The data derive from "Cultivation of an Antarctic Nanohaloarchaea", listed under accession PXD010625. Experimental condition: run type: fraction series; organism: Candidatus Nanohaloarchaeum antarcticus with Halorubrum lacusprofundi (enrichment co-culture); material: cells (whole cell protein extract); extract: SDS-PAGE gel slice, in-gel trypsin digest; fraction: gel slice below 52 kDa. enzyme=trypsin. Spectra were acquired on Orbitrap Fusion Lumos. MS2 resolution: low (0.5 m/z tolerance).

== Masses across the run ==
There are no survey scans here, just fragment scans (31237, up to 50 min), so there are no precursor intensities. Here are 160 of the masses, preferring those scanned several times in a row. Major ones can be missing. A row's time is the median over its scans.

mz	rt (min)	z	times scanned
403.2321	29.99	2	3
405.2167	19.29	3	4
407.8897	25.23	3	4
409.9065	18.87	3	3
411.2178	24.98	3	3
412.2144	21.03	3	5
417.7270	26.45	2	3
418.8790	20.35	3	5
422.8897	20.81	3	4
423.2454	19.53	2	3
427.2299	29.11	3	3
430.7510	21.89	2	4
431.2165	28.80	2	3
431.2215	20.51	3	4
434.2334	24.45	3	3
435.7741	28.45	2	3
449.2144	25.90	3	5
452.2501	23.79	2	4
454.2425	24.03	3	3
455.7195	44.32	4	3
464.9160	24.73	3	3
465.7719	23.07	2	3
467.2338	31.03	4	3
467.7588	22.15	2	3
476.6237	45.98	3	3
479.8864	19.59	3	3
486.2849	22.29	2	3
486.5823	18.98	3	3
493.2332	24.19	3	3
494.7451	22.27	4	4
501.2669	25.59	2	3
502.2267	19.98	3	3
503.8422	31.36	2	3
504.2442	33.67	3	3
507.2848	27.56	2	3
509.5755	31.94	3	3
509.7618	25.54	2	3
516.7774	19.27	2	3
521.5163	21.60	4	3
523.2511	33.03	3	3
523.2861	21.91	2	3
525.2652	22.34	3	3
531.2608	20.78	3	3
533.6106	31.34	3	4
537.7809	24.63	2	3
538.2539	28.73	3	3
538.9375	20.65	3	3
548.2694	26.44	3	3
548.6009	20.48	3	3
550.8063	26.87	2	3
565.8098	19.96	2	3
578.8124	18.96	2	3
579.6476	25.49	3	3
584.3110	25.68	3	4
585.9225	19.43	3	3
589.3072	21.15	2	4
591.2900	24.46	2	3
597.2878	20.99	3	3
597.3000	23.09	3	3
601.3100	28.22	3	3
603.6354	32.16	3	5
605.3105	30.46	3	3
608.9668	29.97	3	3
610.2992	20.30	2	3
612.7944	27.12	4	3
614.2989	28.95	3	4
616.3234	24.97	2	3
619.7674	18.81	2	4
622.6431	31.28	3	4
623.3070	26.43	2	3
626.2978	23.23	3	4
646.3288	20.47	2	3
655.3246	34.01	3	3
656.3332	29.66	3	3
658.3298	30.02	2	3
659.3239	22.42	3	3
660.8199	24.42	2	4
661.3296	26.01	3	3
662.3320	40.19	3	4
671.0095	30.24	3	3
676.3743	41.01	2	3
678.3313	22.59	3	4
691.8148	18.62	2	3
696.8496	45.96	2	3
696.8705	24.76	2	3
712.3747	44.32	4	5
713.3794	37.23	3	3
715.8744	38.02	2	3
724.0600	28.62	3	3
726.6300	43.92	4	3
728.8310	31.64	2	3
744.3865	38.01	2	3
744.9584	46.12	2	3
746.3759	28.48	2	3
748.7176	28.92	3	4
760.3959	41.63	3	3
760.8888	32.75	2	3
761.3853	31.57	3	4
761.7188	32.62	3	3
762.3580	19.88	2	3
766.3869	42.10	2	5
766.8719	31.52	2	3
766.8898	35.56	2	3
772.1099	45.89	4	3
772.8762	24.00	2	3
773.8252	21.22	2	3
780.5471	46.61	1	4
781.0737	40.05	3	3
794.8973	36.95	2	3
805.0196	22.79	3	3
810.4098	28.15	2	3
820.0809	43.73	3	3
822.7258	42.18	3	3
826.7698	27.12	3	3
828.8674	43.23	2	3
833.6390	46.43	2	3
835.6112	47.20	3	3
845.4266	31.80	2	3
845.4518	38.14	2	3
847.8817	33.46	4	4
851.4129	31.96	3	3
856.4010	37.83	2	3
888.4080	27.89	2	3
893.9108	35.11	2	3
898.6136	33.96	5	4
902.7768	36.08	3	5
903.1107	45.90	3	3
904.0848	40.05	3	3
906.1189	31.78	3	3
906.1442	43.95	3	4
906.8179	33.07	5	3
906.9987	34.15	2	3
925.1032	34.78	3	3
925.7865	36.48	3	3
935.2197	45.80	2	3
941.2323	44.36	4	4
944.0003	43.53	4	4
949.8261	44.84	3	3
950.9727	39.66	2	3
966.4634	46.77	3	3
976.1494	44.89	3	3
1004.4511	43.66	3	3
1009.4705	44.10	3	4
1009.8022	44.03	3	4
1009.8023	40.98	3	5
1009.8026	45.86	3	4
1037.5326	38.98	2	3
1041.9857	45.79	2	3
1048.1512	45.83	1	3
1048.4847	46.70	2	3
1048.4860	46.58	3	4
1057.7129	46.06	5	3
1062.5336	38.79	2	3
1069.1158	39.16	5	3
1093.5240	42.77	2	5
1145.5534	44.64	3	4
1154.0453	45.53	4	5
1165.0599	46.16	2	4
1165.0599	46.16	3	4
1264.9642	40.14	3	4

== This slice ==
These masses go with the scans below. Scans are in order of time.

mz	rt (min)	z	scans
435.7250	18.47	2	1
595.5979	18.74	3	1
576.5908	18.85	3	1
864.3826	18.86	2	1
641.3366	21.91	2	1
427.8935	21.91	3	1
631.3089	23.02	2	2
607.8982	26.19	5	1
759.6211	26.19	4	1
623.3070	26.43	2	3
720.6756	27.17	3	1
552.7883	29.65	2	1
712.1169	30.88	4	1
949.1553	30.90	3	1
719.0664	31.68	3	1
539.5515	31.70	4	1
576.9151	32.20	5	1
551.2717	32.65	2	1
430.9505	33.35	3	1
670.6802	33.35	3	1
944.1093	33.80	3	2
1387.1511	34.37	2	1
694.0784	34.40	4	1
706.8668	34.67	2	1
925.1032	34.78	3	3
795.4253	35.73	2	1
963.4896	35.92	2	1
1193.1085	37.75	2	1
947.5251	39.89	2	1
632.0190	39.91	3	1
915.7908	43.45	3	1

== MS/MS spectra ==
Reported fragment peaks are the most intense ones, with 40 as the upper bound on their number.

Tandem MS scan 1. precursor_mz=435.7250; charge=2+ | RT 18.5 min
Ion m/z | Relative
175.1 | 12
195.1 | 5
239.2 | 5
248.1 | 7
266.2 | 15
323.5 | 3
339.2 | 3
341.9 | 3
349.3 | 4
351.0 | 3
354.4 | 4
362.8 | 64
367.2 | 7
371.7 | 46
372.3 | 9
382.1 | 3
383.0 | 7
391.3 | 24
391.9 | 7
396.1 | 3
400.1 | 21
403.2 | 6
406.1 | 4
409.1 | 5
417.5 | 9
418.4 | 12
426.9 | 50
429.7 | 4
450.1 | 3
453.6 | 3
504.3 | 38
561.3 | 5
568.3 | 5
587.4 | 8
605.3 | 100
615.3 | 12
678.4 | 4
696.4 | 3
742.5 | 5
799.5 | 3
Candidate peptides:
- AGHTTIDR (prob. 99%)
Annotated peaks: 605.3 y5 | 362.8 y6-H2O²⁺ | 426.9 parent-H2O²⁺ | 371.7 y6²⁺ | 504.3 y4 | 391.3 y7-H2O²⁺ | 400.1 y7²⁺ | 266.2 b3 | 175.1 y1 | 587.4 y5-H2O | 367.2 b4 | 248.1 b3-H2O | 403.2 y3 | 742.5 y6 | 678.4 b7-H2O | 799.5 y7 | 696.4 b7 | 450.1 b5-H2O | 339.2 a4

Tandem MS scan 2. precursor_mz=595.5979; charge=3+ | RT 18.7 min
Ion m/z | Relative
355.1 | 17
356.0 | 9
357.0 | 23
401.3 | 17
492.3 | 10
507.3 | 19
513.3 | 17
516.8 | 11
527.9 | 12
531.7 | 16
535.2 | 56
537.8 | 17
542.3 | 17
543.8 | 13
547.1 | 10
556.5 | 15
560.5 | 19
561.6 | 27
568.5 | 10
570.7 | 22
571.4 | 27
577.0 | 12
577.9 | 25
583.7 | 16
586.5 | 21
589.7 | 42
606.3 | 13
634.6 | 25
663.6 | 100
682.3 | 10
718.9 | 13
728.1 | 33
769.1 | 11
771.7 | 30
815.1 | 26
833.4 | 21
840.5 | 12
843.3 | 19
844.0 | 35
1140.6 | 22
Candidate peptides:
- VGSSEGGAGGGEASSH(+57.02)PER (prob. 70%)
- other (prob. 30%)
Annotated peaks: 663.6 y14²⁺ | 589.7 parent-H2O³⁺ | 728.1 y15²⁺ | 771.7 y16²⁺ | 815.1 y17²⁺ | 634.6 y13²⁺ | 570.7 y11²⁺ | 1140.6 y11 | 843.3 y18²⁺ | 542.3 y10²⁺ | 401.3 y3 | 606.3 y12²⁺ | 840.5 y7 | 682.3 y5

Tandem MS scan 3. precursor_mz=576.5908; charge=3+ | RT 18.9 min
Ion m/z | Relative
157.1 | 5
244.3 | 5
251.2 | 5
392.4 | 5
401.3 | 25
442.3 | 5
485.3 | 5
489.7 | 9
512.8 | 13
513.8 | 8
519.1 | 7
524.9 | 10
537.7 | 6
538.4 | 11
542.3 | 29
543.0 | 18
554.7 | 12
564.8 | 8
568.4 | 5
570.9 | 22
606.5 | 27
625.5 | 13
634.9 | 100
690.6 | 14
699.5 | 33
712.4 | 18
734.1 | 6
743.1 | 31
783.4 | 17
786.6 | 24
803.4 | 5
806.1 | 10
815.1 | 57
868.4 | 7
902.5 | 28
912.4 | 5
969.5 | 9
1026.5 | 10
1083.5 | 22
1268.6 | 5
Candidate peptides:
- VGSSEGGAGGGEASSHPER (prob. 99%)
Annotated peaks: 634.9 y14²⁺ | 815.1 y18²⁺ | 699.5 y15²⁺ | 743.1 y16²⁺ | 542.3 y11²⁺ | 606.5 y13²⁺ | 401.3 y3 | 786.6 y17²⁺ | 570.9 parent-H2O³⁺ | 1083.5 y11 | 712.4 y6 | 783.4 y7 | 690.6 y15-H2O²⁺ | 625.5 y5 | 538.4 y4 | 1026.5 y10 | 524.9 y17³⁺ | 806.1 y18-H2O²⁺ | 969.5 y9 | 734.1 y16-H2O²⁺ | 912.4 y8 | 485.3 y9²⁺ | 442.3 b5-H2O | 392.4 y7²⁺ | 1268.6 y14 | 244.3 b3

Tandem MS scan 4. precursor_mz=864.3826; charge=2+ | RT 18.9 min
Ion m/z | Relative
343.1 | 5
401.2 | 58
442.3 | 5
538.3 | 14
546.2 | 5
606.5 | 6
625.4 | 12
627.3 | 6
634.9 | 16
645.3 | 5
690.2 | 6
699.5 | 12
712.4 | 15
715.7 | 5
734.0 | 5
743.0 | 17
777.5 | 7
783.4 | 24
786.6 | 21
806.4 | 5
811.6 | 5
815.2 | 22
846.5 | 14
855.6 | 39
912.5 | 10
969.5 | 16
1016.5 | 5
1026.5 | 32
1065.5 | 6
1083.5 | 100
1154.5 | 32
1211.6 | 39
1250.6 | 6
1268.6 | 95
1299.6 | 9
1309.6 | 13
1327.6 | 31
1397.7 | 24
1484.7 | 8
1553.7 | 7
The same neutral mass as scan 3, in a different charge state and at about the same time. The peaks in common include scan 3's y11, y13²⁺, y14, y14²⁺, y15²⁺, y16²⁺, y17²⁺ and y18²⁺.
Candidate peptides:
- VGSSEGGAGGGEASSHPER (prob. 99%)
Annotated peaks: 1083.5 y11 | 1268.6 y14 | 401.2 y3 | 855.6 parent-H2O²⁺ | 1211.6 y13 | 1026.5 y10 | 1154.5 y12 | 1327.6 b16 | 783.4 y7 | 1397.7 y15 | 815.2 y18²⁺ | 786.6 y17²⁺ | 743.0 y16²⁺ | 634.9 y14²⁺ | 969.5 y9 | 712.4 y6 | 538.3 y4 | 1309.6 b16-H2O | 625.4 y5 | 699.5 y15²⁺ | 912.5 y8 | 1299.6 a16 | 1484.7 y16 | 1250.6 y14-H2O | 627.3 b8-H2O | 606.5 y13²⁺ | 1065.5 y11-H2O | 442.3 b5-H2O | 546.2 a7 | 734.0 y16-H2O²⁺ | 1016.5 b13 | 645.3 b8

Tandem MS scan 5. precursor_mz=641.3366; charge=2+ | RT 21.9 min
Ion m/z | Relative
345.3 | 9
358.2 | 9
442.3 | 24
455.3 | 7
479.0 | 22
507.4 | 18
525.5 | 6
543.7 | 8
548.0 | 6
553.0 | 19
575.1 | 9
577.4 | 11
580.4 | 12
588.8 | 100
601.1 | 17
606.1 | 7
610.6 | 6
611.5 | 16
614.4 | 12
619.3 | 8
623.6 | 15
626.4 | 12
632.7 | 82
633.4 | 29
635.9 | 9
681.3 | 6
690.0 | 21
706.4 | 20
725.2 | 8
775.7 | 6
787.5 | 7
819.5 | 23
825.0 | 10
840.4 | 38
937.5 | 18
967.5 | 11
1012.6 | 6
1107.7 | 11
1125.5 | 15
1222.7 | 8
Candidate peptides:
- RLGDAHASELGR (prob. 99%)
Annotated peaks: 632.7 parent-H2O²⁺ | 840.4 y8 | 442.3 b4 | 937.5 b9 | 1125.5 y11 | 614.4 y6-H2O | 345.3 y3 | 1012.6 y10

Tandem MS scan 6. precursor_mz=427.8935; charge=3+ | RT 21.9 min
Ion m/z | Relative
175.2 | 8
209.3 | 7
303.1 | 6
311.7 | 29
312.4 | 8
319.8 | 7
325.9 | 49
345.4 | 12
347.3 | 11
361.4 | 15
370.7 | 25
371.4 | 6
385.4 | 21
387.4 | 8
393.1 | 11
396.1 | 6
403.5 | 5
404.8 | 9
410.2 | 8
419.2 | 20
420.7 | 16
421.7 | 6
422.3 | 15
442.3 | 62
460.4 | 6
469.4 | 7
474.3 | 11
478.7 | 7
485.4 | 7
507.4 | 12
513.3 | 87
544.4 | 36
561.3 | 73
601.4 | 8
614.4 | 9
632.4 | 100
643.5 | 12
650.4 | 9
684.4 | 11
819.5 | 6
Candidate peptides:
- RLGDAHASELGR (prob. 99%)
Annotated peaks: 632.4 y6 | 513.3 b5 | 561.3 y5 | 442.3 b4 | 325.9 b6²⁺ | 385.4 y7²⁺ | 420.7 y8²⁺ | 361.4 b7²⁺ | 345.4 y3 | 474.3 y4 | 650.4 b6 | 614.4 y6-H2O | 404.8 b8²⁺ | 175.2 y1 | 485.4 a5 | 460.4 b9-H2O²⁺

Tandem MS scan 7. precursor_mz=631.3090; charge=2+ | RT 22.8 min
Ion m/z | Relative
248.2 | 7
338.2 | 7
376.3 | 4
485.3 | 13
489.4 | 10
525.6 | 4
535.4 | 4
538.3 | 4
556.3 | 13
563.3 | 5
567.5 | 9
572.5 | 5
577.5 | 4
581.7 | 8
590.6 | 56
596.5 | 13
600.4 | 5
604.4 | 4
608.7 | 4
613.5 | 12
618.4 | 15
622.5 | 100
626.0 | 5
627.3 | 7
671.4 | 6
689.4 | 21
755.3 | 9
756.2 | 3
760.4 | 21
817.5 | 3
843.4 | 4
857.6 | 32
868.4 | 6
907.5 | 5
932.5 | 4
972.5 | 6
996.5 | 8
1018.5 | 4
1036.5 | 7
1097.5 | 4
Candidate peptides:
- QPEM(+15.99)AAELQTK (prob. 99%)
Annotated peaks: 622.5 parent-H2O²⁺ | 760.4 y7 | 689.4 y6 | 618.4 y5 | 485.3 b4-NH3 | 556.3 b5-NH3 | 489.4 y4 | 755.3 b7-H2O | 567.5 y10²⁺ | 996.5 b9-H2O | 248.2 y2 | 1036.5 y9 | 338.2 b3-NH3 | 627.3 b6-NH3 | 868.4 b8-H2O | 671.4 y6-H2O | 600.4 y5-H2O | 907.5 y8 | 1097.5 b10-H2O | 1018.5 y9-H2O | 376.3 y3

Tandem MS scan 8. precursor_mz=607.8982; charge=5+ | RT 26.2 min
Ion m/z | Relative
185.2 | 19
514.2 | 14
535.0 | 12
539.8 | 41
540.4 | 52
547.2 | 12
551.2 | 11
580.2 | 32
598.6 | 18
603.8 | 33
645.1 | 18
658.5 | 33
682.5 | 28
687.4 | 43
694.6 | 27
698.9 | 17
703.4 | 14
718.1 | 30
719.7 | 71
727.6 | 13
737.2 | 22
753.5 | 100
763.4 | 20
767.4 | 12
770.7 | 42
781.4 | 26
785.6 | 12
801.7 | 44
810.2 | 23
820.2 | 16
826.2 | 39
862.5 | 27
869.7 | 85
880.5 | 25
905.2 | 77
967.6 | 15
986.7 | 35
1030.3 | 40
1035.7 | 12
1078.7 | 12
Candidate peptides:
- LLGGHSESVPSYASGGYYRDEKGHEALR (prob. 90%)
Annotated peaks: 869.7 y15²⁺ | 905.2 y16²⁺ | 719.7 y19³⁺ | 687.4 y11²⁺ or y18³⁺ | 1030.3 y18²⁺ | 826.2 y14²⁺ | 986.7 y17²⁺ | 603.8 y16³⁺ | 580.2 y15³⁺ | 682.5 y6 | 694.6 b7 | 862.5 b9-H2O | 781.4 b8 | 880.5 b9 | 763.4 b8-H2O | 785.6 b22³⁺ | 1078.7 y19²⁺ | 551.2 y14³⁺

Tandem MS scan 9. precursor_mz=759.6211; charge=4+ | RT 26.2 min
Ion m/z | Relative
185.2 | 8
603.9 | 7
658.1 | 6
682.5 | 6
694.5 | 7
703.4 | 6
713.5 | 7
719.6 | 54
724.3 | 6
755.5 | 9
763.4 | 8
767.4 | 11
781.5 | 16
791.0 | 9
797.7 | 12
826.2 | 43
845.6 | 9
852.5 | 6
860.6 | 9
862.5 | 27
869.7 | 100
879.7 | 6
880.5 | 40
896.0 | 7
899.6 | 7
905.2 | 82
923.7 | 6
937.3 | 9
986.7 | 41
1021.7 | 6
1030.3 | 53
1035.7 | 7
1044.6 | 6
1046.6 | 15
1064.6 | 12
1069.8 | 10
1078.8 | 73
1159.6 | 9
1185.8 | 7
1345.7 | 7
Same neutral mass as scan 8, at another charge and at about the same time. Shared peaks include that scan's y14²⁺, y15²⁺, y16²⁺, y16³⁺, y17²⁺, y18²⁺, y19²⁺ and y19³⁺.
Candidate peptides:
- LLGGHSESVPSYASGGYYRDEKGHEALR (prob. 90%)
Annotated peaks: 869.7 y15²⁺ | 905.2 y16²⁺ | 1078.8 y19²⁺ | 719.6 y19³⁺ | 1030.3 y18²⁺ | 826.2 y14²⁺ | 986.7 y17²⁺ | 880.5 b9 | 862.5 b9-H2O | 781.5 b8 | 1046.6 b11-H2O | 1064.6 b11 | 797.7 y13²⁺ | 1069.8 y19-H2O²⁺ | 860.6 y15-H2O²⁺ | 937.3 y26³⁺ | 755.5 parent-H2O⁴⁺ | 763.4 b8-H2O | 603.9 y16³⁺ | 896.0 y16-H2O²⁺ | 694.5 b7 | 852.5 a9 | 658.1 y17³⁺ | 682.5 y6

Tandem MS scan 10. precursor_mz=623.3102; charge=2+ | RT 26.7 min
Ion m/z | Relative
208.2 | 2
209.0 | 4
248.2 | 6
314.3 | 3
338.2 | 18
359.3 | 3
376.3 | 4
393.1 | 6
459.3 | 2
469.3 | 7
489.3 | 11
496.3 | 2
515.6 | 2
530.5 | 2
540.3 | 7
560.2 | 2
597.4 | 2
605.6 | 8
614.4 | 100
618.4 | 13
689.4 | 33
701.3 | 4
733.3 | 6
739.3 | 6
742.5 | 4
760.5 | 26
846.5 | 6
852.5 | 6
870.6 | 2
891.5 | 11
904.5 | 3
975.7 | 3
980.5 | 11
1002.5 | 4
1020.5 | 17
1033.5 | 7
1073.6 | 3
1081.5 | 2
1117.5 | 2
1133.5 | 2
Compared with scan 7, this peptide measures about 16.00 Da lighter. The peaks in common include that scan's y2, y3, y4, y5, y6 and y7. Moved by the same mass: scan 7's y8 to 891.5, y9 to 1020.5.
Candidate peptides:
- QPEMAAELQTK (prob. 99%)
Annotated peaks: 614.4 parent-H2O²⁺ | 689.4 y6 | 760.5 y7 | 338.2 b3-NH3 | 1020.5 y9 | 618.4 y5 | 891.5 y8 | 980.5 b9-H2O | 489.3 y4 | 469.3 b4-NH3 | 540.3 b5-NH3 | 852.5 b8-H2O | 739.3 b7-H2O | 248.2 y2 | 376.3 y3 | 209.0 b2-NH3 | 742.5 y7-H2O | 1002.5 y9-H2O | 359.3 y3-NH3 | 1081.5 b10-H2O | 208.2 b2-H2O | 1117.5 y10 | 870.6 b8

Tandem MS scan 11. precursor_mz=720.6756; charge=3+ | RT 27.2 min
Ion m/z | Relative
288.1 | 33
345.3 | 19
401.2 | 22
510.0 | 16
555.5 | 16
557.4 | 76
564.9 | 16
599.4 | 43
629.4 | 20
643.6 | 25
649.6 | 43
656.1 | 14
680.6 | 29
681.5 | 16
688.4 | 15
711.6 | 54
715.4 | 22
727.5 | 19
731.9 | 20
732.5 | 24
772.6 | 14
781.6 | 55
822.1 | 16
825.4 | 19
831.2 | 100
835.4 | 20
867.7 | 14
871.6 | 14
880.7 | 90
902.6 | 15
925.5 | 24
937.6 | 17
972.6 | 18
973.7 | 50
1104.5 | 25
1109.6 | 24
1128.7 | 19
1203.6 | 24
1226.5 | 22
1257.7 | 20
Candidate peptides:
- DGDIVVVTHDHHYDPDGIR (prob. 99%)
Annotated peaks: 831.2 y14²⁺ | 880.7 y15²⁺ | 557.4 y5 | 781.6 y13²⁺ | 599.4 b6 | 288.1 b3 | 1109.6 y9 | 401.2 b4 | 731.9 y12²⁺ | 835.4 y7 | 345.3 y3 | 972.6 y8 | 822.1 y14-H2O²⁺ | 555.5 y9²⁺ | 772.6 y13-H2O²⁺ | 871.6 y15-H2O²⁺

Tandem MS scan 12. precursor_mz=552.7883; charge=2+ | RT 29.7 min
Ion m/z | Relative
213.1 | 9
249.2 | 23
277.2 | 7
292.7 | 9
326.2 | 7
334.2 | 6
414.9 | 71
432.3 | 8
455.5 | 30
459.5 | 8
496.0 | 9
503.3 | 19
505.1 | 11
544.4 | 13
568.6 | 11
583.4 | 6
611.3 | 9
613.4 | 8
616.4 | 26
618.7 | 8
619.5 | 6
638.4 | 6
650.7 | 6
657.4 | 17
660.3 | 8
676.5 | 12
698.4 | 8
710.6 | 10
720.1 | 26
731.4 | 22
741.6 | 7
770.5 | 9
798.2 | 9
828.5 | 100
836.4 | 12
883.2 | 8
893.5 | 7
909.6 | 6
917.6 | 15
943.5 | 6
Candidate peptides:
- YLPDIAAGER (prob. 95%)
Annotated peaks: 828.5 y8 | 414.9 y8²⁺ | 616.4 y6 | 249.2 a2 | 731.4 y7 | 503.3 y5 | 432.3 y4 | 277.2 b2

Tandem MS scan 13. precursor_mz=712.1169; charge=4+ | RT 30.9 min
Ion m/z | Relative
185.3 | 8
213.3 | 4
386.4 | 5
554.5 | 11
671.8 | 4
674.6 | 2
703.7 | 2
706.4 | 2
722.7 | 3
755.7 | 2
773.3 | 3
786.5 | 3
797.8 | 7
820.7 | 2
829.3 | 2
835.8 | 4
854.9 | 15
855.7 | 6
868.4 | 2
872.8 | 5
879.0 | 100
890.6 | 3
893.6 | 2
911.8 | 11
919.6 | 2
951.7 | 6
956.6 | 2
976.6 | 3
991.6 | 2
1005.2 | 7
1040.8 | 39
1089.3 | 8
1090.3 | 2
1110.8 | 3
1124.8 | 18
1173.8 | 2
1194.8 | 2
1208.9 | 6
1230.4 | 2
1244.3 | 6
Candidate peptides:
- LVAGDFEREGNLTTGIYRPSDPAPAAK (prob. 99%)
Annotated peaks: 854.9 y24³⁺ | 911.8 y26³⁺ | 554.5 y6 | 1089.3 b20²⁺ | 185.3 a2 | 1244.3 y23-H2O²⁺ | 386.4 y4 | 213.3 b2 | 722.7 y14²⁺ | 773.3 y15²⁺ | 991.6 y10-H2O

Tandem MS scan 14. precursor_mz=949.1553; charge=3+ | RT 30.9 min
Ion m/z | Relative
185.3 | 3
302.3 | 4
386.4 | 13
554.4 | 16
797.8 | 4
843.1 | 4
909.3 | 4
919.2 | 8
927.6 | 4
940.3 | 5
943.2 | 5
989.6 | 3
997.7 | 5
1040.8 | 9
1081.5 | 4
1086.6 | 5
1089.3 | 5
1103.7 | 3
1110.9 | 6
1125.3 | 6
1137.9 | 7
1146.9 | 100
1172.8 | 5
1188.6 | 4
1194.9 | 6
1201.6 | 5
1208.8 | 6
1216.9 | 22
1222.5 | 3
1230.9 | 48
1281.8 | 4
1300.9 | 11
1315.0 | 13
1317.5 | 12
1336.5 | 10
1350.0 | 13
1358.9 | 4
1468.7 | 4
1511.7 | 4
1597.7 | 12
The same neutral mass as scan 13, at another charge and at about the same time. Recurring here: that scan's b20²⁺, y4 and y6.
Candidate peptides:
- LVAGDFEREGNLTTGIYRPSDPAPAAK (prob. 90%)
Annotated peaks: 1146.9 b21²⁺ | 1230.9 b23²⁺ | 554.4 y6 | 1315.0 b25²⁺ | 386.4 y4 | 1350.0 b26²⁺ | 1317.5 y25²⁺ | 919.2 b17²⁺ | 1137.9 b21-H2O²⁺ | 1172.8 y11 | 1089.3 b20²⁺ | 1188.6 b11 | 1281.8 y24²⁺ | 797.8 y22³⁺ | 185.3 a2 | 989.6 a9

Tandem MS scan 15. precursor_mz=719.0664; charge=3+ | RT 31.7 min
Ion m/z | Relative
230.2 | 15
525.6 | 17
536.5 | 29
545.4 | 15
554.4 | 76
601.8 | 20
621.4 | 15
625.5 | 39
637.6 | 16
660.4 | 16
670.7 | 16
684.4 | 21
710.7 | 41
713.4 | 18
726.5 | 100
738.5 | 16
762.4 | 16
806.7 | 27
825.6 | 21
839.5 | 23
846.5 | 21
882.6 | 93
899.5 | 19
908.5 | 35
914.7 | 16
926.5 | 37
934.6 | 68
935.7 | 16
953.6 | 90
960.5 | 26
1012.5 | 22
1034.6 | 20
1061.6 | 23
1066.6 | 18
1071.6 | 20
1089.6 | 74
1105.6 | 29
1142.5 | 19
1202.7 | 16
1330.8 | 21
Candidate peptides:
- DNVSKPVVSYIAGVTAPPGKR (prob. 99%)
Annotated peaks: 726.5 y7 | 882.6 y9 | 953.6 y10 | 554.4 y5 | 1089.6 b10 | 625.5 y6 | 926.5 b9 | 908.5 b9-H2O | 536.5 b10-H2O²⁺ or y5-H2O | 806.7 y16²⁺ | 839.5 b8 | 825.6 y8 | 1330.8 b13 | 1071.6 b10-H2O | 601.8 b11²⁺ | 713.4 parent-H2O³⁺ | 1066.6 y11 | 1202.7 b11 | 637.6 b12²⁺ | 545.4 b10²⁺ | 230.2 b2

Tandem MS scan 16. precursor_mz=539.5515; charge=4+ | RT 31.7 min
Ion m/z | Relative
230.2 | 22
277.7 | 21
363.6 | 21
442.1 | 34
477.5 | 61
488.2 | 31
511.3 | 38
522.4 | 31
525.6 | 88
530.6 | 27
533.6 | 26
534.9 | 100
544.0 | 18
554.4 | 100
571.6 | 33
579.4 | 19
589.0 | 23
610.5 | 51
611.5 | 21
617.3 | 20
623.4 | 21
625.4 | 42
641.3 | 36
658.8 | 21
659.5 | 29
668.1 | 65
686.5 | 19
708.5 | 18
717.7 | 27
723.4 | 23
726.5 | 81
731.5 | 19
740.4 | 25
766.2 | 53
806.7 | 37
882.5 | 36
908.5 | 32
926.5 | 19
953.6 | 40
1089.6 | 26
The same neutral mass as scan 15, in a different charge state and at about the same time. Shared peaks include scan 15's b9, b10, y5, y6, y7, y9, y10 and y16²⁺.
Candidate peptides:
- DNVSKPVVSYIAGVTAPPGKR (prob. 99%)
Annotated peaks: 554.4 y5 | 726.5 y7 | 477.5 y10²⁺ | 766.2 b15²⁺ | 625.4 y6 | 953.6 y10 | 806.7 y16²⁺ | 882.5 y9 | 641.3 b6 | 908.5 b9-H2O | 1089.6 b10 | 740.4 b7 | 723.4 b7-NH3 | 230.2 b2 | 277.7 y5²⁺ | 658.8 y13²⁺ | 623.4 b6-H2O | 926.5 b9 | 708.5 y14²⁺ or y7-H2O

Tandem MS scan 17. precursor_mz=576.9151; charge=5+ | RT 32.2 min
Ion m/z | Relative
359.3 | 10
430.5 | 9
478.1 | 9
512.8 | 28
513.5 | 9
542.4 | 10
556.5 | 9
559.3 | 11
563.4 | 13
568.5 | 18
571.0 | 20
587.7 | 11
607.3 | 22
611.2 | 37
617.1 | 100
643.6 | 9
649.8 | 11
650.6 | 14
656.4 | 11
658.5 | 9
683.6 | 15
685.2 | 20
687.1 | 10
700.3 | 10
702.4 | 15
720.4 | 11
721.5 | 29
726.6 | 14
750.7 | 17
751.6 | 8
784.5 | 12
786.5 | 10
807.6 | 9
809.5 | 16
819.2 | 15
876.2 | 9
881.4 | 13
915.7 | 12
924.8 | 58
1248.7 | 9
Candidate peptides:
- TFDNELLTVPNHTLTSDVVKNPVAKK (prob. 99%)
Annotated peaks: 617.1 y17³⁺ | 924.8 y17²⁺ | 721.5 y20³⁺ | 607.3 b5 | 750.7 y14²⁺ | 683.6 y19³⁺ | 819.2 y15²⁺ | 702.4 b6-H2O | 915.7 y17-H2O²⁺ | 784.5 y7 | 656.4 y6 | 720.4 b6 | 700.3 y13²⁺ | 542.4 y5 | 478.1 b4 | 643.6 y12²⁺ | 876.2 y16²⁺

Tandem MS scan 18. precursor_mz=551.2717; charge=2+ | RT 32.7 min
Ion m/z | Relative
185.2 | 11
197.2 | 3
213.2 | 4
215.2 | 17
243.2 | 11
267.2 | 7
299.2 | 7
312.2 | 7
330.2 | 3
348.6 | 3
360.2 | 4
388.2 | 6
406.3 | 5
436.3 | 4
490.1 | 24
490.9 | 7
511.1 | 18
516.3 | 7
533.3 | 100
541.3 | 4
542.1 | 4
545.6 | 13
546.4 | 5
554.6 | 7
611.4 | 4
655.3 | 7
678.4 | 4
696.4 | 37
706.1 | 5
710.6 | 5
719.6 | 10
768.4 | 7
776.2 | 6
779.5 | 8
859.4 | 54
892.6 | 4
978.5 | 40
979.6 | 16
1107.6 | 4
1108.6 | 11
Candidate peptides:
- ELYYPFNR (prob. 85%)
- other (prob. 15%)
Annotated peaks: 533.3 y4 | 859.4 y6 | 696.4 y5 | 215.2 a2 | 243.2 b2 | 267.2 y4²⁺ | 516.3 y4-NH3 | 388.2 b3-H2O | 406.3 b3 | 436.3 y3 | 678.4 y5-H2O | 541.3 a4 | 348.6 y5²⁺

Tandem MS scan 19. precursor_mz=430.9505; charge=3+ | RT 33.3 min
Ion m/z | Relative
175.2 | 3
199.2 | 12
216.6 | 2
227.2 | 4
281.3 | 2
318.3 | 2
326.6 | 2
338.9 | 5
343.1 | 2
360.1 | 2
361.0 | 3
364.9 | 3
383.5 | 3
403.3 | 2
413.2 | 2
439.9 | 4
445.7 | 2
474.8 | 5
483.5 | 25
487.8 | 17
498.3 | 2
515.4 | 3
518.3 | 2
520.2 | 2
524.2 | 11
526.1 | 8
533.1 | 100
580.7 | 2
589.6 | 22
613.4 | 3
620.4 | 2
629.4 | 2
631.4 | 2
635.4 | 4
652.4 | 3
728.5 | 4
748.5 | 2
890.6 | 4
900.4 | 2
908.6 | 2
Candidate peptides:
- LIVSLIHALRR (prob. 99%)
Annotated peaks: 533.1 y9²⁺ | 483.5 y8²⁺ | 589.6 y10²⁺ | 199.2 a2 | 524.2 y9-H2O²⁺ | 227.2 b2 | 439.9 y7²⁺ | 175.2 y1 | 652.4 y5 | 383.5 y6²⁺ | 515.4 y4 | 413.2 b4

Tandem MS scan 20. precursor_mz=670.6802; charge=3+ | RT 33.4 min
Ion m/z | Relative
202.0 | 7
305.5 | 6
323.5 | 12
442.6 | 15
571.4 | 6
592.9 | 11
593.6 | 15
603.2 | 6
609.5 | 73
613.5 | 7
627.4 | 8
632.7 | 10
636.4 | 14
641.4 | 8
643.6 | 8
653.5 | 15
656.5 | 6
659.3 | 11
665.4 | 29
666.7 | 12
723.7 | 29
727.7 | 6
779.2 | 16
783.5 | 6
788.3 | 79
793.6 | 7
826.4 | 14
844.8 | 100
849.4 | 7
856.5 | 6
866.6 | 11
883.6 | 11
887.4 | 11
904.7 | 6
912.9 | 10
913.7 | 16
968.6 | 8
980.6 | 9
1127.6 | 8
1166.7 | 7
Candidate peptides:
- NAHLENFPGFPLGVDARR (prob. 99%)
Annotated peaks: 844.8 y15²⁺ | 788.3 y14²⁺ | 723.7 y13²⁺ | 779.2 y14-H2O²⁺ | 442.6 y8²⁺ | 826.4 b7 | 666.7 y12²⁺ | 866.6 y8-NH3 | 592.9 y11²⁺ | 883.6 y8 | 912.9 y16²⁺ | 632.7 y17³⁺ | 980.6 b9 | 1127.6 b10 | 1166.7 y11-H2O | 656.5 y6-NH3

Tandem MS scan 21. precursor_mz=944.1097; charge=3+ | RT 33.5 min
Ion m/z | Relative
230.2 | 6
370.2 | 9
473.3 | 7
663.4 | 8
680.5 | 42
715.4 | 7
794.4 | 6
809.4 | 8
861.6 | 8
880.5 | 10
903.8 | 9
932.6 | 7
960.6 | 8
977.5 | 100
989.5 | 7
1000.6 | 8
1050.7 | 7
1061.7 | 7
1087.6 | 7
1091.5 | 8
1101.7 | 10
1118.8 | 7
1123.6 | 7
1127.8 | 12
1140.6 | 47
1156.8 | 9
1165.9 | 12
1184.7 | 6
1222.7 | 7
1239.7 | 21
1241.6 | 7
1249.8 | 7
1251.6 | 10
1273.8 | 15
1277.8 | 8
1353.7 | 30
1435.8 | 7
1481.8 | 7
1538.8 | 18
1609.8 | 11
Candidate peptides:
- D(+57.02)GTGIETFDDLAGKNVYPAEPGYSTR (prob. 45%)
- (+57.02)-DGTGIETFDDLAGKNVYPAEPGYSTR (prob. 25%)
- other (prob. 30%)
Annotated peaks for the first candidate: 977.5 y9 | 1140.6 y10 | 680.5 y6 | 1353.7 y12 | 1239.7 y11 | 1538.8 y14 | 1165.9 y21²⁺ | 1609.8 y15 | 880.5 y8 | 1156.8 y21-H2O²⁺ | 370.2 b4-H2O | 960.6 y9-NH3 | 663.4 y6-NH3 | 809.4 y7 | 1123.6 y10-NH3 | 1481.8 y13 | 1050.7 y19²⁺ | 473.3 a5 | 1241.6 y23-H2O²⁺ | 230.2 b2

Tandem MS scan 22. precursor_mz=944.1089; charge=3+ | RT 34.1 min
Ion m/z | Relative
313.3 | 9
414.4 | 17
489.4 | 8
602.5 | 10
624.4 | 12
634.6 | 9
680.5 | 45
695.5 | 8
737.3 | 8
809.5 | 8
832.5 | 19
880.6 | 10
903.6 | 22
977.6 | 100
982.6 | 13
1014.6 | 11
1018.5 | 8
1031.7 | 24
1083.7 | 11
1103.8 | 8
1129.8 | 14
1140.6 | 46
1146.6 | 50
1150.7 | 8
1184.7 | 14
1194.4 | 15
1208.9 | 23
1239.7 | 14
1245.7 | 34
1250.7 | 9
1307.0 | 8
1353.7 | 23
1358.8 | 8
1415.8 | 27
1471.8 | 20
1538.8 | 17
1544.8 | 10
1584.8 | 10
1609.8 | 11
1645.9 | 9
Candidate peptides:
- DGTGIETFD(+57.02)DLAGKNVYPAEPGYSTR (prob. 15%)
- DGTGIETFDD(+57.02)LAGKNVYPAEPGYSTR (prob. 15%)
- other (prob. 70%)
Annotated peaks for the first candidate: 977.6 y9 | 1140.6 y10 | 680.5 y6 | 1353.7 y12 | 1538.8 y14 | 1194.4 y21²⁺ | 1239.7 y11 | 1129.8 y20²⁺ | 1609.8 y15 | 880.6 y8 | 313.3 b4-H2O | 1250.7 y22²⁺ | 489.4 y9²⁺ | 809.5 y7

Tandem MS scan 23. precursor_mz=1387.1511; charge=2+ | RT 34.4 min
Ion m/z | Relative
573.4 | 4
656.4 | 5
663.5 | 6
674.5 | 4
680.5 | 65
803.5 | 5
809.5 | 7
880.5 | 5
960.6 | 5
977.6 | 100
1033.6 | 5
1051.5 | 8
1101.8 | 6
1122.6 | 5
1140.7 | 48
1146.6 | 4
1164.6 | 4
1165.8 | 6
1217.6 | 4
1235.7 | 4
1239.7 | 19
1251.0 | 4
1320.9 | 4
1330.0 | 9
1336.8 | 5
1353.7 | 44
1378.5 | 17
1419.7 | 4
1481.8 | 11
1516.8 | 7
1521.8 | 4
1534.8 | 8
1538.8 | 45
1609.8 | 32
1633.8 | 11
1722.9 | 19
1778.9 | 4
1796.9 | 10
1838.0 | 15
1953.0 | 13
Candidate peptides:
- DGTGIETFDDLAGKNVYPAEPGYSTR (prob. 99%)
Annotated peaks: 977.6 y9 | 680.5 y6 | 1140.7 y10 | 1538.8 y14 | 1353.7 y12 | 1609.8 y15 | 1722.9 y16 | 1239.7 y11 | 1378.5 parent-H2O²⁺ | 1838.0 y17 | 1953.0 y18 | 1481.8 y13 | 1633.8 b16 | 1796.9 b17 | 1330.0 y25²⁺ | 1051.5 b10 | 1534.8 b15 | 809.5 y7 | 1516.8 b15-H2O | 1165.8 y21²⁺ | 663.5 y6-NH3 | 880.5 y8 | 960.6 y9-NH3 | 656.4 b7-H2O | 1336.8 y12-NH3 | 803.5 b8-H2O | 1122.6 y10-H2O | 1033.6 b10-H2O | 1146.6 b11-H2O | 1251.0 y23²⁺ | 1217.6 b12-H2O | 1521.8 y14-NH3 | 674.5 b7 | 1235.7 b12 | 1778.9 b17-H2O | 1164.6 b11 | 573.4 b6

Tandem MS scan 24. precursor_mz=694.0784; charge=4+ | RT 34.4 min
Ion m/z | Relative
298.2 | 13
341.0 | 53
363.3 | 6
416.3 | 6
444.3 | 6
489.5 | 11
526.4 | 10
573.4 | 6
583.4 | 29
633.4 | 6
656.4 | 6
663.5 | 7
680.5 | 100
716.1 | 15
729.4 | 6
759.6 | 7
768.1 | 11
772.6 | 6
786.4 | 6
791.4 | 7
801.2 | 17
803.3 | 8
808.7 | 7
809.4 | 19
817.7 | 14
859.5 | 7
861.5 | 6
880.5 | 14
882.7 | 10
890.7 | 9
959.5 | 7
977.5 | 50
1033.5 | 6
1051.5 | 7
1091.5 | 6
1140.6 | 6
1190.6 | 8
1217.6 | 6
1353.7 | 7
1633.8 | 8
Same neutral mass as scan 23, at another charge and at about the same time. Shared peaks include scan 23's b10, b16, y6, y7, y8, y9, y10 and y12.
Candidate peptides:
- DGTGIETFDDLAGKNVYPAEPGYSTR (prob. 99%)
Annotated peaks: 680.5 y6 | 341.0 y6²⁺ | 977.5 y9 | 583.4 y5 | 809.4 y7 | 880.5 y8 | 817.7 b16²⁺ | 768.1 b15²⁺ | 489.5 y9²⁺ | 526.4 y4 | 803.3 b8-H2O | 1633.8 b16 | 663.5 y6-NH3 | 808.7 b16-H2O²⁺ | 959.5 y9-H2O | 1051.5 b10 | 791.4 y7-H2O | 1353.7 y12 | 1033.5 b10-H2O | 573.4 b6 | 363.3 y3 | 1217.6 b12-H2O | 656.4 b7-H2O | 1140.6 y10 | 444.3 b5 | 416.3 a5

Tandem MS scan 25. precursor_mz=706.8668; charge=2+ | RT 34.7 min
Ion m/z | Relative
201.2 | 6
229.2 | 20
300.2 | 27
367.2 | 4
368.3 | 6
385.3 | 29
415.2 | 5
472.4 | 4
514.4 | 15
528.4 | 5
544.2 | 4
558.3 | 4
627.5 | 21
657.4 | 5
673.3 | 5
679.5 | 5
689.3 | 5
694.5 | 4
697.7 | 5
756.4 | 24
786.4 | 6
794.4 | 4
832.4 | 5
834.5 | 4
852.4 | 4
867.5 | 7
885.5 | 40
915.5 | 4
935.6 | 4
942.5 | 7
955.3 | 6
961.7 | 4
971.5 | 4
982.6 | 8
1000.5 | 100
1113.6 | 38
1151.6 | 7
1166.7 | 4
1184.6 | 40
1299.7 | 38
Candidate peptides:
- IDALDEELEPLR (prob. 99%)
Annotated peaks: 1000.5 y8 | 885.5 y7 | 1184.6 y10 | 1113.6 y9 | 1299.7 y11 | 385.3 y3 | 300.2 b3 | 756.4 y6 | 627.5 y5 | 229.2 b2 | 514.4 y4 | 982.6 y8-H2O | 867.5 y7-H2O | 786.4 b7 | 368.3 y3-NH3 | 201.2 a2 | 528.4 b5 | 657.4 b6 | 367.2 y3-H2O | 1166.7 y10-H2O

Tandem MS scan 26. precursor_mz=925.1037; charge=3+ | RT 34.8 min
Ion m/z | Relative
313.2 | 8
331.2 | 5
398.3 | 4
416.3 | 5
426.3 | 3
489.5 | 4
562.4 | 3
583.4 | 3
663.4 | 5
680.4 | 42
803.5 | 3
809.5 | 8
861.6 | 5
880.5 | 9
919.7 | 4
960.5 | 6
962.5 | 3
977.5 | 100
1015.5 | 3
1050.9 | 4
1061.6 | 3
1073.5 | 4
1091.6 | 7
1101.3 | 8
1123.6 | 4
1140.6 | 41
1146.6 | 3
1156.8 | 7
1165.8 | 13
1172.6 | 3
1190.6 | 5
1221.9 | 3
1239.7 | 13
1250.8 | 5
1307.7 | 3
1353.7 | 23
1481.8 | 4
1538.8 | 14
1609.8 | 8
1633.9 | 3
Same neutral mass as scan 23, at another charge and at about the same time. Shared peaks include scan 23's y10, y11, y12, y13, y14, y15, y21²⁺ and y23²⁺.
Candidate peptides:
- DGTGIETFDDLAGKNVYPAEPGYSTR (prob. 99%)
Annotated peaks: 977.5 y9 | 680.4 y6 | 1140.6 y10 | 1353.7 y12 | 1538.8 y14 | 1165.8 y21²⁺ | 1239.7 y11 | 880.5 y8 | 1609.8 y15 | 809.5 y7 | 1101.3 y20²⁺ | 313.2 b4-H2O | 960.5 y9-NH3 | 663.4 y6-NH3 | 331.2 b4 | 416.3 a5 | 1250.8 y23²⁺ | 489.5 y9²⁺ | 1123.6 y10-NH3 | 919.7 y17²⁺ | 1481.8 y13 | 1146.6 b11-H2O | 583.4 y5 | 803.5 b8-H2O | 1633.9 b16 | 426.3 b5-H2O

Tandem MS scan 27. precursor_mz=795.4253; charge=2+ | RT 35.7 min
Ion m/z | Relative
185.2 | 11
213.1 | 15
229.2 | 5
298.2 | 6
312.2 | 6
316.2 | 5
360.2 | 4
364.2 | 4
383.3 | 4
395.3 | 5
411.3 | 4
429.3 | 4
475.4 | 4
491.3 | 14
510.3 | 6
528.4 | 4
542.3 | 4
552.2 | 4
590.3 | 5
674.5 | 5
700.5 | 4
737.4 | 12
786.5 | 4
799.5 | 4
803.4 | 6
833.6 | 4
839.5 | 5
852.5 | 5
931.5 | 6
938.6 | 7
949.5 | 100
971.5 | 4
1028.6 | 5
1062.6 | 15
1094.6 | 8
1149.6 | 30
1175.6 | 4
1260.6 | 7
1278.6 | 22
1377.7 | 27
Candidate peptides:
- IVVESLPDFVSQEK (prob. 99%)
Annotated peaks: 949.5 y8 | 1149.6 y10 | 1377.7 y12 | 1278.6 y11 | 213.1 b2 | 1062.6 y9 | 491.3 y4 | 737.4 y6 | 185.2 a2 | 1260.6 y11-H2O | 312.2 b3 | 510.3 b5-H2O | 931.5 y8-H2O | 590.3 y5 | 852.5 y7 | 475.4 y8²⁺ | 528.4 b5 | 786.5 parent-H2O²⁺

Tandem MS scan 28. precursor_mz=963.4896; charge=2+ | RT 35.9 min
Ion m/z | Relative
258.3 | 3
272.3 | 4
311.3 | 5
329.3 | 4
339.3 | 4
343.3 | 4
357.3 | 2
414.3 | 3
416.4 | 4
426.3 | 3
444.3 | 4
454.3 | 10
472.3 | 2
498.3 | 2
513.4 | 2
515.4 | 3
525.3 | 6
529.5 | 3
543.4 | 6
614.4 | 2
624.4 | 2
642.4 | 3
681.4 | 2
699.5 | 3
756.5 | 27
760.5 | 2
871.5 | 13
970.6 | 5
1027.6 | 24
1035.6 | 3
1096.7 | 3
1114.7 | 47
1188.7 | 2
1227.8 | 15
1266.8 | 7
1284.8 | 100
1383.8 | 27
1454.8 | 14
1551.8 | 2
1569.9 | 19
Candidate peptides:
- EAGVDAVGLSGVDGGLLSGPR (prob. 90%)
Annotated peaks: 1284.8 y14 | 1114.7 y12 | 756.5 y8 | 1383.8 y15 | 1027.6 y11 | 1569.9 y17 | 1227.8 y13 | 1454.8 y16 | 871.5 y9 | 454.3 b5-H2O | 525.3 b6-H2O | 543.4 b6 | 311.3 y3-H2O | 970.6 y10 | 329.3 y3 | 444.3 a5 | 272.3 y2 | 416.4 y4 | 339.3 b4-H2O | 1096.7 y12-H2O | 529.5 y5 | 258.3 b3 | 515.4 a6 | 681.4 b8-H2O | 624.4 b7-H2O | 472.3 b5 | 1551.8 y17-H2O | 357.3 b4

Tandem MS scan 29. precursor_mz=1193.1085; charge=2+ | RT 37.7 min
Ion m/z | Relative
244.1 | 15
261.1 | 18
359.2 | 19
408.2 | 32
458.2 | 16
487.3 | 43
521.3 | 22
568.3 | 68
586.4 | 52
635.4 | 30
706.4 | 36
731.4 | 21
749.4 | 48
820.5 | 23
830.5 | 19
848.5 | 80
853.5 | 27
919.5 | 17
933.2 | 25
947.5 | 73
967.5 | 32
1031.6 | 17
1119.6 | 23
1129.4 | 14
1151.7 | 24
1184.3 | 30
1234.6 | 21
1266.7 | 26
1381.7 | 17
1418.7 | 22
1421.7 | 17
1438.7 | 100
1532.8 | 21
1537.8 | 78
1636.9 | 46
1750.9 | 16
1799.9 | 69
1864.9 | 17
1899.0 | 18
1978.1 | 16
Candidate peptides:
- KDDKVYVVGDDALNFANIFNK (prob. 99%)
Annotated peaks: 1438.7 y13 | 848.5 b7 | 1537.8 y14 | 947.5 b8 | 1799.9 y16 | 568.3 b5-H2O | 586.4 b5 | 749.4 b6 | 1636.9 y15 | 487.3 b4 | 706.4 y6 | 967.5 y8 | 408.2 y3 | 635.4 y5 | 1184.3 parent-H2O²⁺ | 853.5 y7 | 1266.7 y11 | 933.2 b17²⁺ | 1151.7 y10 | 1119.6 b10 | 820.5 a7 | 1418.7 b13 | 521.3 y4 | 1234.6 b11 | 731.4 b6-H2O | 1532.8 b14 | 830.5 b7-H2O | 359.2 b3 | 1899.0 y17 | 261.1 y2 | 919.5 a8 | 1381.7 y12 | 1421.7 y13-NH3 | 1864.9 b17 | 1750.9 b16 | 1978.1 b18 | 244.1 b2 | 1129.4 y20²⁺

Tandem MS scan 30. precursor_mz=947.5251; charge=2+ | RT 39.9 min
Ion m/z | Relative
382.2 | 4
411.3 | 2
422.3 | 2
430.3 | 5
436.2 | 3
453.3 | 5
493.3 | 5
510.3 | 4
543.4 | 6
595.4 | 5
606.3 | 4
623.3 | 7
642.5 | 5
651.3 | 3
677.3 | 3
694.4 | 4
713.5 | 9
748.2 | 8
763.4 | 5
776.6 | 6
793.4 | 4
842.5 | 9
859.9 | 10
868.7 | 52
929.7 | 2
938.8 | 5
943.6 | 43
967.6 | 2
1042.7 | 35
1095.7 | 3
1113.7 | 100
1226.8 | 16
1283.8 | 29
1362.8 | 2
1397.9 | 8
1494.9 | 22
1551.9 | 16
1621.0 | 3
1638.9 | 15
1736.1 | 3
Candidate peptides:
- GTPSGPNGIAVTEAVLGVVR (prob. 99%)
Annotated peaks: 1113.7 y11 | 868.7 y18²⁺ | 943.6 y9 | 1042.7 y10 | 1283.8 y13 | 1494.9 y15 | 1226.8 y12 | 1551.9 y16 | 1638.9 y17 | 859.9 y18-H2O²⁺ | 713.5 y7 | 842.5 y8 | 1397.9 y14 | 748.2 y15²⁺ | 776.6 y16²⁺ | 543.4 y5 | 763.4 b9-H2O | 430.3 y4 | 382.2 b5-H2O | 651.3 b8-NH3 | 1736.1 y18 | 1095.7 y11-H2O

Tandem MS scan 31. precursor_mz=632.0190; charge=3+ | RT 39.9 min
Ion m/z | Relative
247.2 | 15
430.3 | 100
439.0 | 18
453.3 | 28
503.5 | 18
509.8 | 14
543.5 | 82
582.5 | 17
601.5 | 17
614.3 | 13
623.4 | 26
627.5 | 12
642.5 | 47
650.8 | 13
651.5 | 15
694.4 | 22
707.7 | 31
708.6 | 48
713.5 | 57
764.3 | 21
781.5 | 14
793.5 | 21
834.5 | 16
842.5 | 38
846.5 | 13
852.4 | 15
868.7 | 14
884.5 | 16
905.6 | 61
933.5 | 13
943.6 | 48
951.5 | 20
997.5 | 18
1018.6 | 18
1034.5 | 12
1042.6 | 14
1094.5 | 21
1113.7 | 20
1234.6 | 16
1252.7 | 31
The same neutral mass as scan 30, at another charge and at about the same time. The peaks in common include scan 30's y4, y5, y7, y8, y9, y10, y11 and y18²⁺.
Candidate peptides:
- GTPSGPNGIAVTEAVLGVVR (prob. 99%)
Annotated peaks: 430.3 y4 | 543.5 y5 | 713.5 y7 | 943.6 y9 | 642.5 y6 | 842.5 y8 | 1252.7 b14 | 1113.7 y11 | 951.5 b11 | 582.5 b13-H2O²⁺ | 834.5 b10-H2O | 1234.6 b14-H2O | 852.4 b10 | 868.7 y18²⁺ | 781.5 b9 | 1042.6 y10 | 933.5 b11-H2O | 614.3 y12²⁺ | 1034.5 b12-H2O

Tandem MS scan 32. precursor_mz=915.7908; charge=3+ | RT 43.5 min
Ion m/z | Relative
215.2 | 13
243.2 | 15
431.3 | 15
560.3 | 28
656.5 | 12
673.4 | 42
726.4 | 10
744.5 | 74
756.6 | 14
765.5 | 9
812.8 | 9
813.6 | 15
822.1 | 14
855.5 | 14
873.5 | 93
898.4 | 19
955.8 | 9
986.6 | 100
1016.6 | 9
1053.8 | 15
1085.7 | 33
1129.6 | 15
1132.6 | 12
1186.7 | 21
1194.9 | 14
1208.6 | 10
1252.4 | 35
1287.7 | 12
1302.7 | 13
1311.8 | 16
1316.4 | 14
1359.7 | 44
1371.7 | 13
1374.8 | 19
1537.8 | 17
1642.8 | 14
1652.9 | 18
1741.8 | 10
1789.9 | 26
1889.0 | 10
Candidate peptides:
- IEDGDTLLVHDYSTTVLEAIENAAR (prob. 99%)
Annotated peaks: 986.6 y9 | 873.5 y8 | 744.5 y7 | 673.4 y6 | 1252.4 y23²⁺ | 1085.7 y10 | 560.3 y5 | 1789.9 y16 | 1186.7 y11 | 1374.8 y13 | 1652.9 y15 | 1537.8 y14 | 431.3 y4 | 243.2 b2 | 822.1 b15-H2O²⁺ | 1642.8 b15-H2O | 855.5 y8-H2O | 1194.9 y22²⁺ | 215.2 a2 | 1371.7 b12 | 1287.7 y12 | 656.5 y6-NH3 | 1208.6 b11 | 1741.8 b16-H2O | 1889.0 y17 | 726.4 y7-H2O or b7-H2O

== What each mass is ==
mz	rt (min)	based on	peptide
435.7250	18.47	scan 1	AGHTTIDR
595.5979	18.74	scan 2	VGSSEGGAGGGEASSH(+57.02)PER (uncertain)
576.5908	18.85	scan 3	VGSSEGGAGGGEASSHPER
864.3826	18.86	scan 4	VGSSEGGAGGGEASSHPER
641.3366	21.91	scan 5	RLGDAHASELGR
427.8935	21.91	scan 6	RLGDAHASELGR
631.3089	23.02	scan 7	QPEM(+15.99)AAELQTK
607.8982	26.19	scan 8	LLGGHSESVPSYASGGYYRDEKGHEALR
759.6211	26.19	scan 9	LLGGHSESVPSYASGGYYRDEKGHEALR
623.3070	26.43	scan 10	QPEMAAELQTK
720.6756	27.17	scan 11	DGDIVVVTHDHHYDPDGIR
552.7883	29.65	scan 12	YLPDIAAGER
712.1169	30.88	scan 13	LVAGDFEREGNLTTGIYRPSDPAPAAK
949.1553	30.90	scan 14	LVAGDFEREGNLTTGIYRPSDPAPAAK
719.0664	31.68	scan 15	DNVSKPVVSYIAGVTAPPGKR
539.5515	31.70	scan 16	DNVSKPVVSYIAGVTAPPGKR
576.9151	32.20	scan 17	TFDNELLTVPNHTLTSDVVKNPVAKK
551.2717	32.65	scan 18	ELYYPFNR
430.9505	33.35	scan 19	LIVSLIHALRR
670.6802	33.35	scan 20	NAHLENFPGFPLGVDARR
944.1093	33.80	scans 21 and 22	D(+57.02)GTGIETFDDLAGKNVYPAEPGYSTR (only a guess)
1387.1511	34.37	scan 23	DGTGIETFDDLAGKNVYPAEPGYSTR
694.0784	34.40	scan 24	DGTGIETFDDLAGKNVYPAEPGYSTR
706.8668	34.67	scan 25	IDALDEELEPLR
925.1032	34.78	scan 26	DGTGIETFDDLAGKNVYPAEPGYSTR
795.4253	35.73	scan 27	IVVESLPDFVSQEK
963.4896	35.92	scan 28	EAGVDAVGLSGVDGGLLSGPR
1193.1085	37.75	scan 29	KDDKVYVVGDDALNFANIFNK
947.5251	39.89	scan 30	GTPSGPNGIAVTEAVLGVVR
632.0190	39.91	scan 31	GTPSGPNGIAVTEAVLGVVR
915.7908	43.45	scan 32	IEDGDTLLVHDYSTTVLEAIENAAR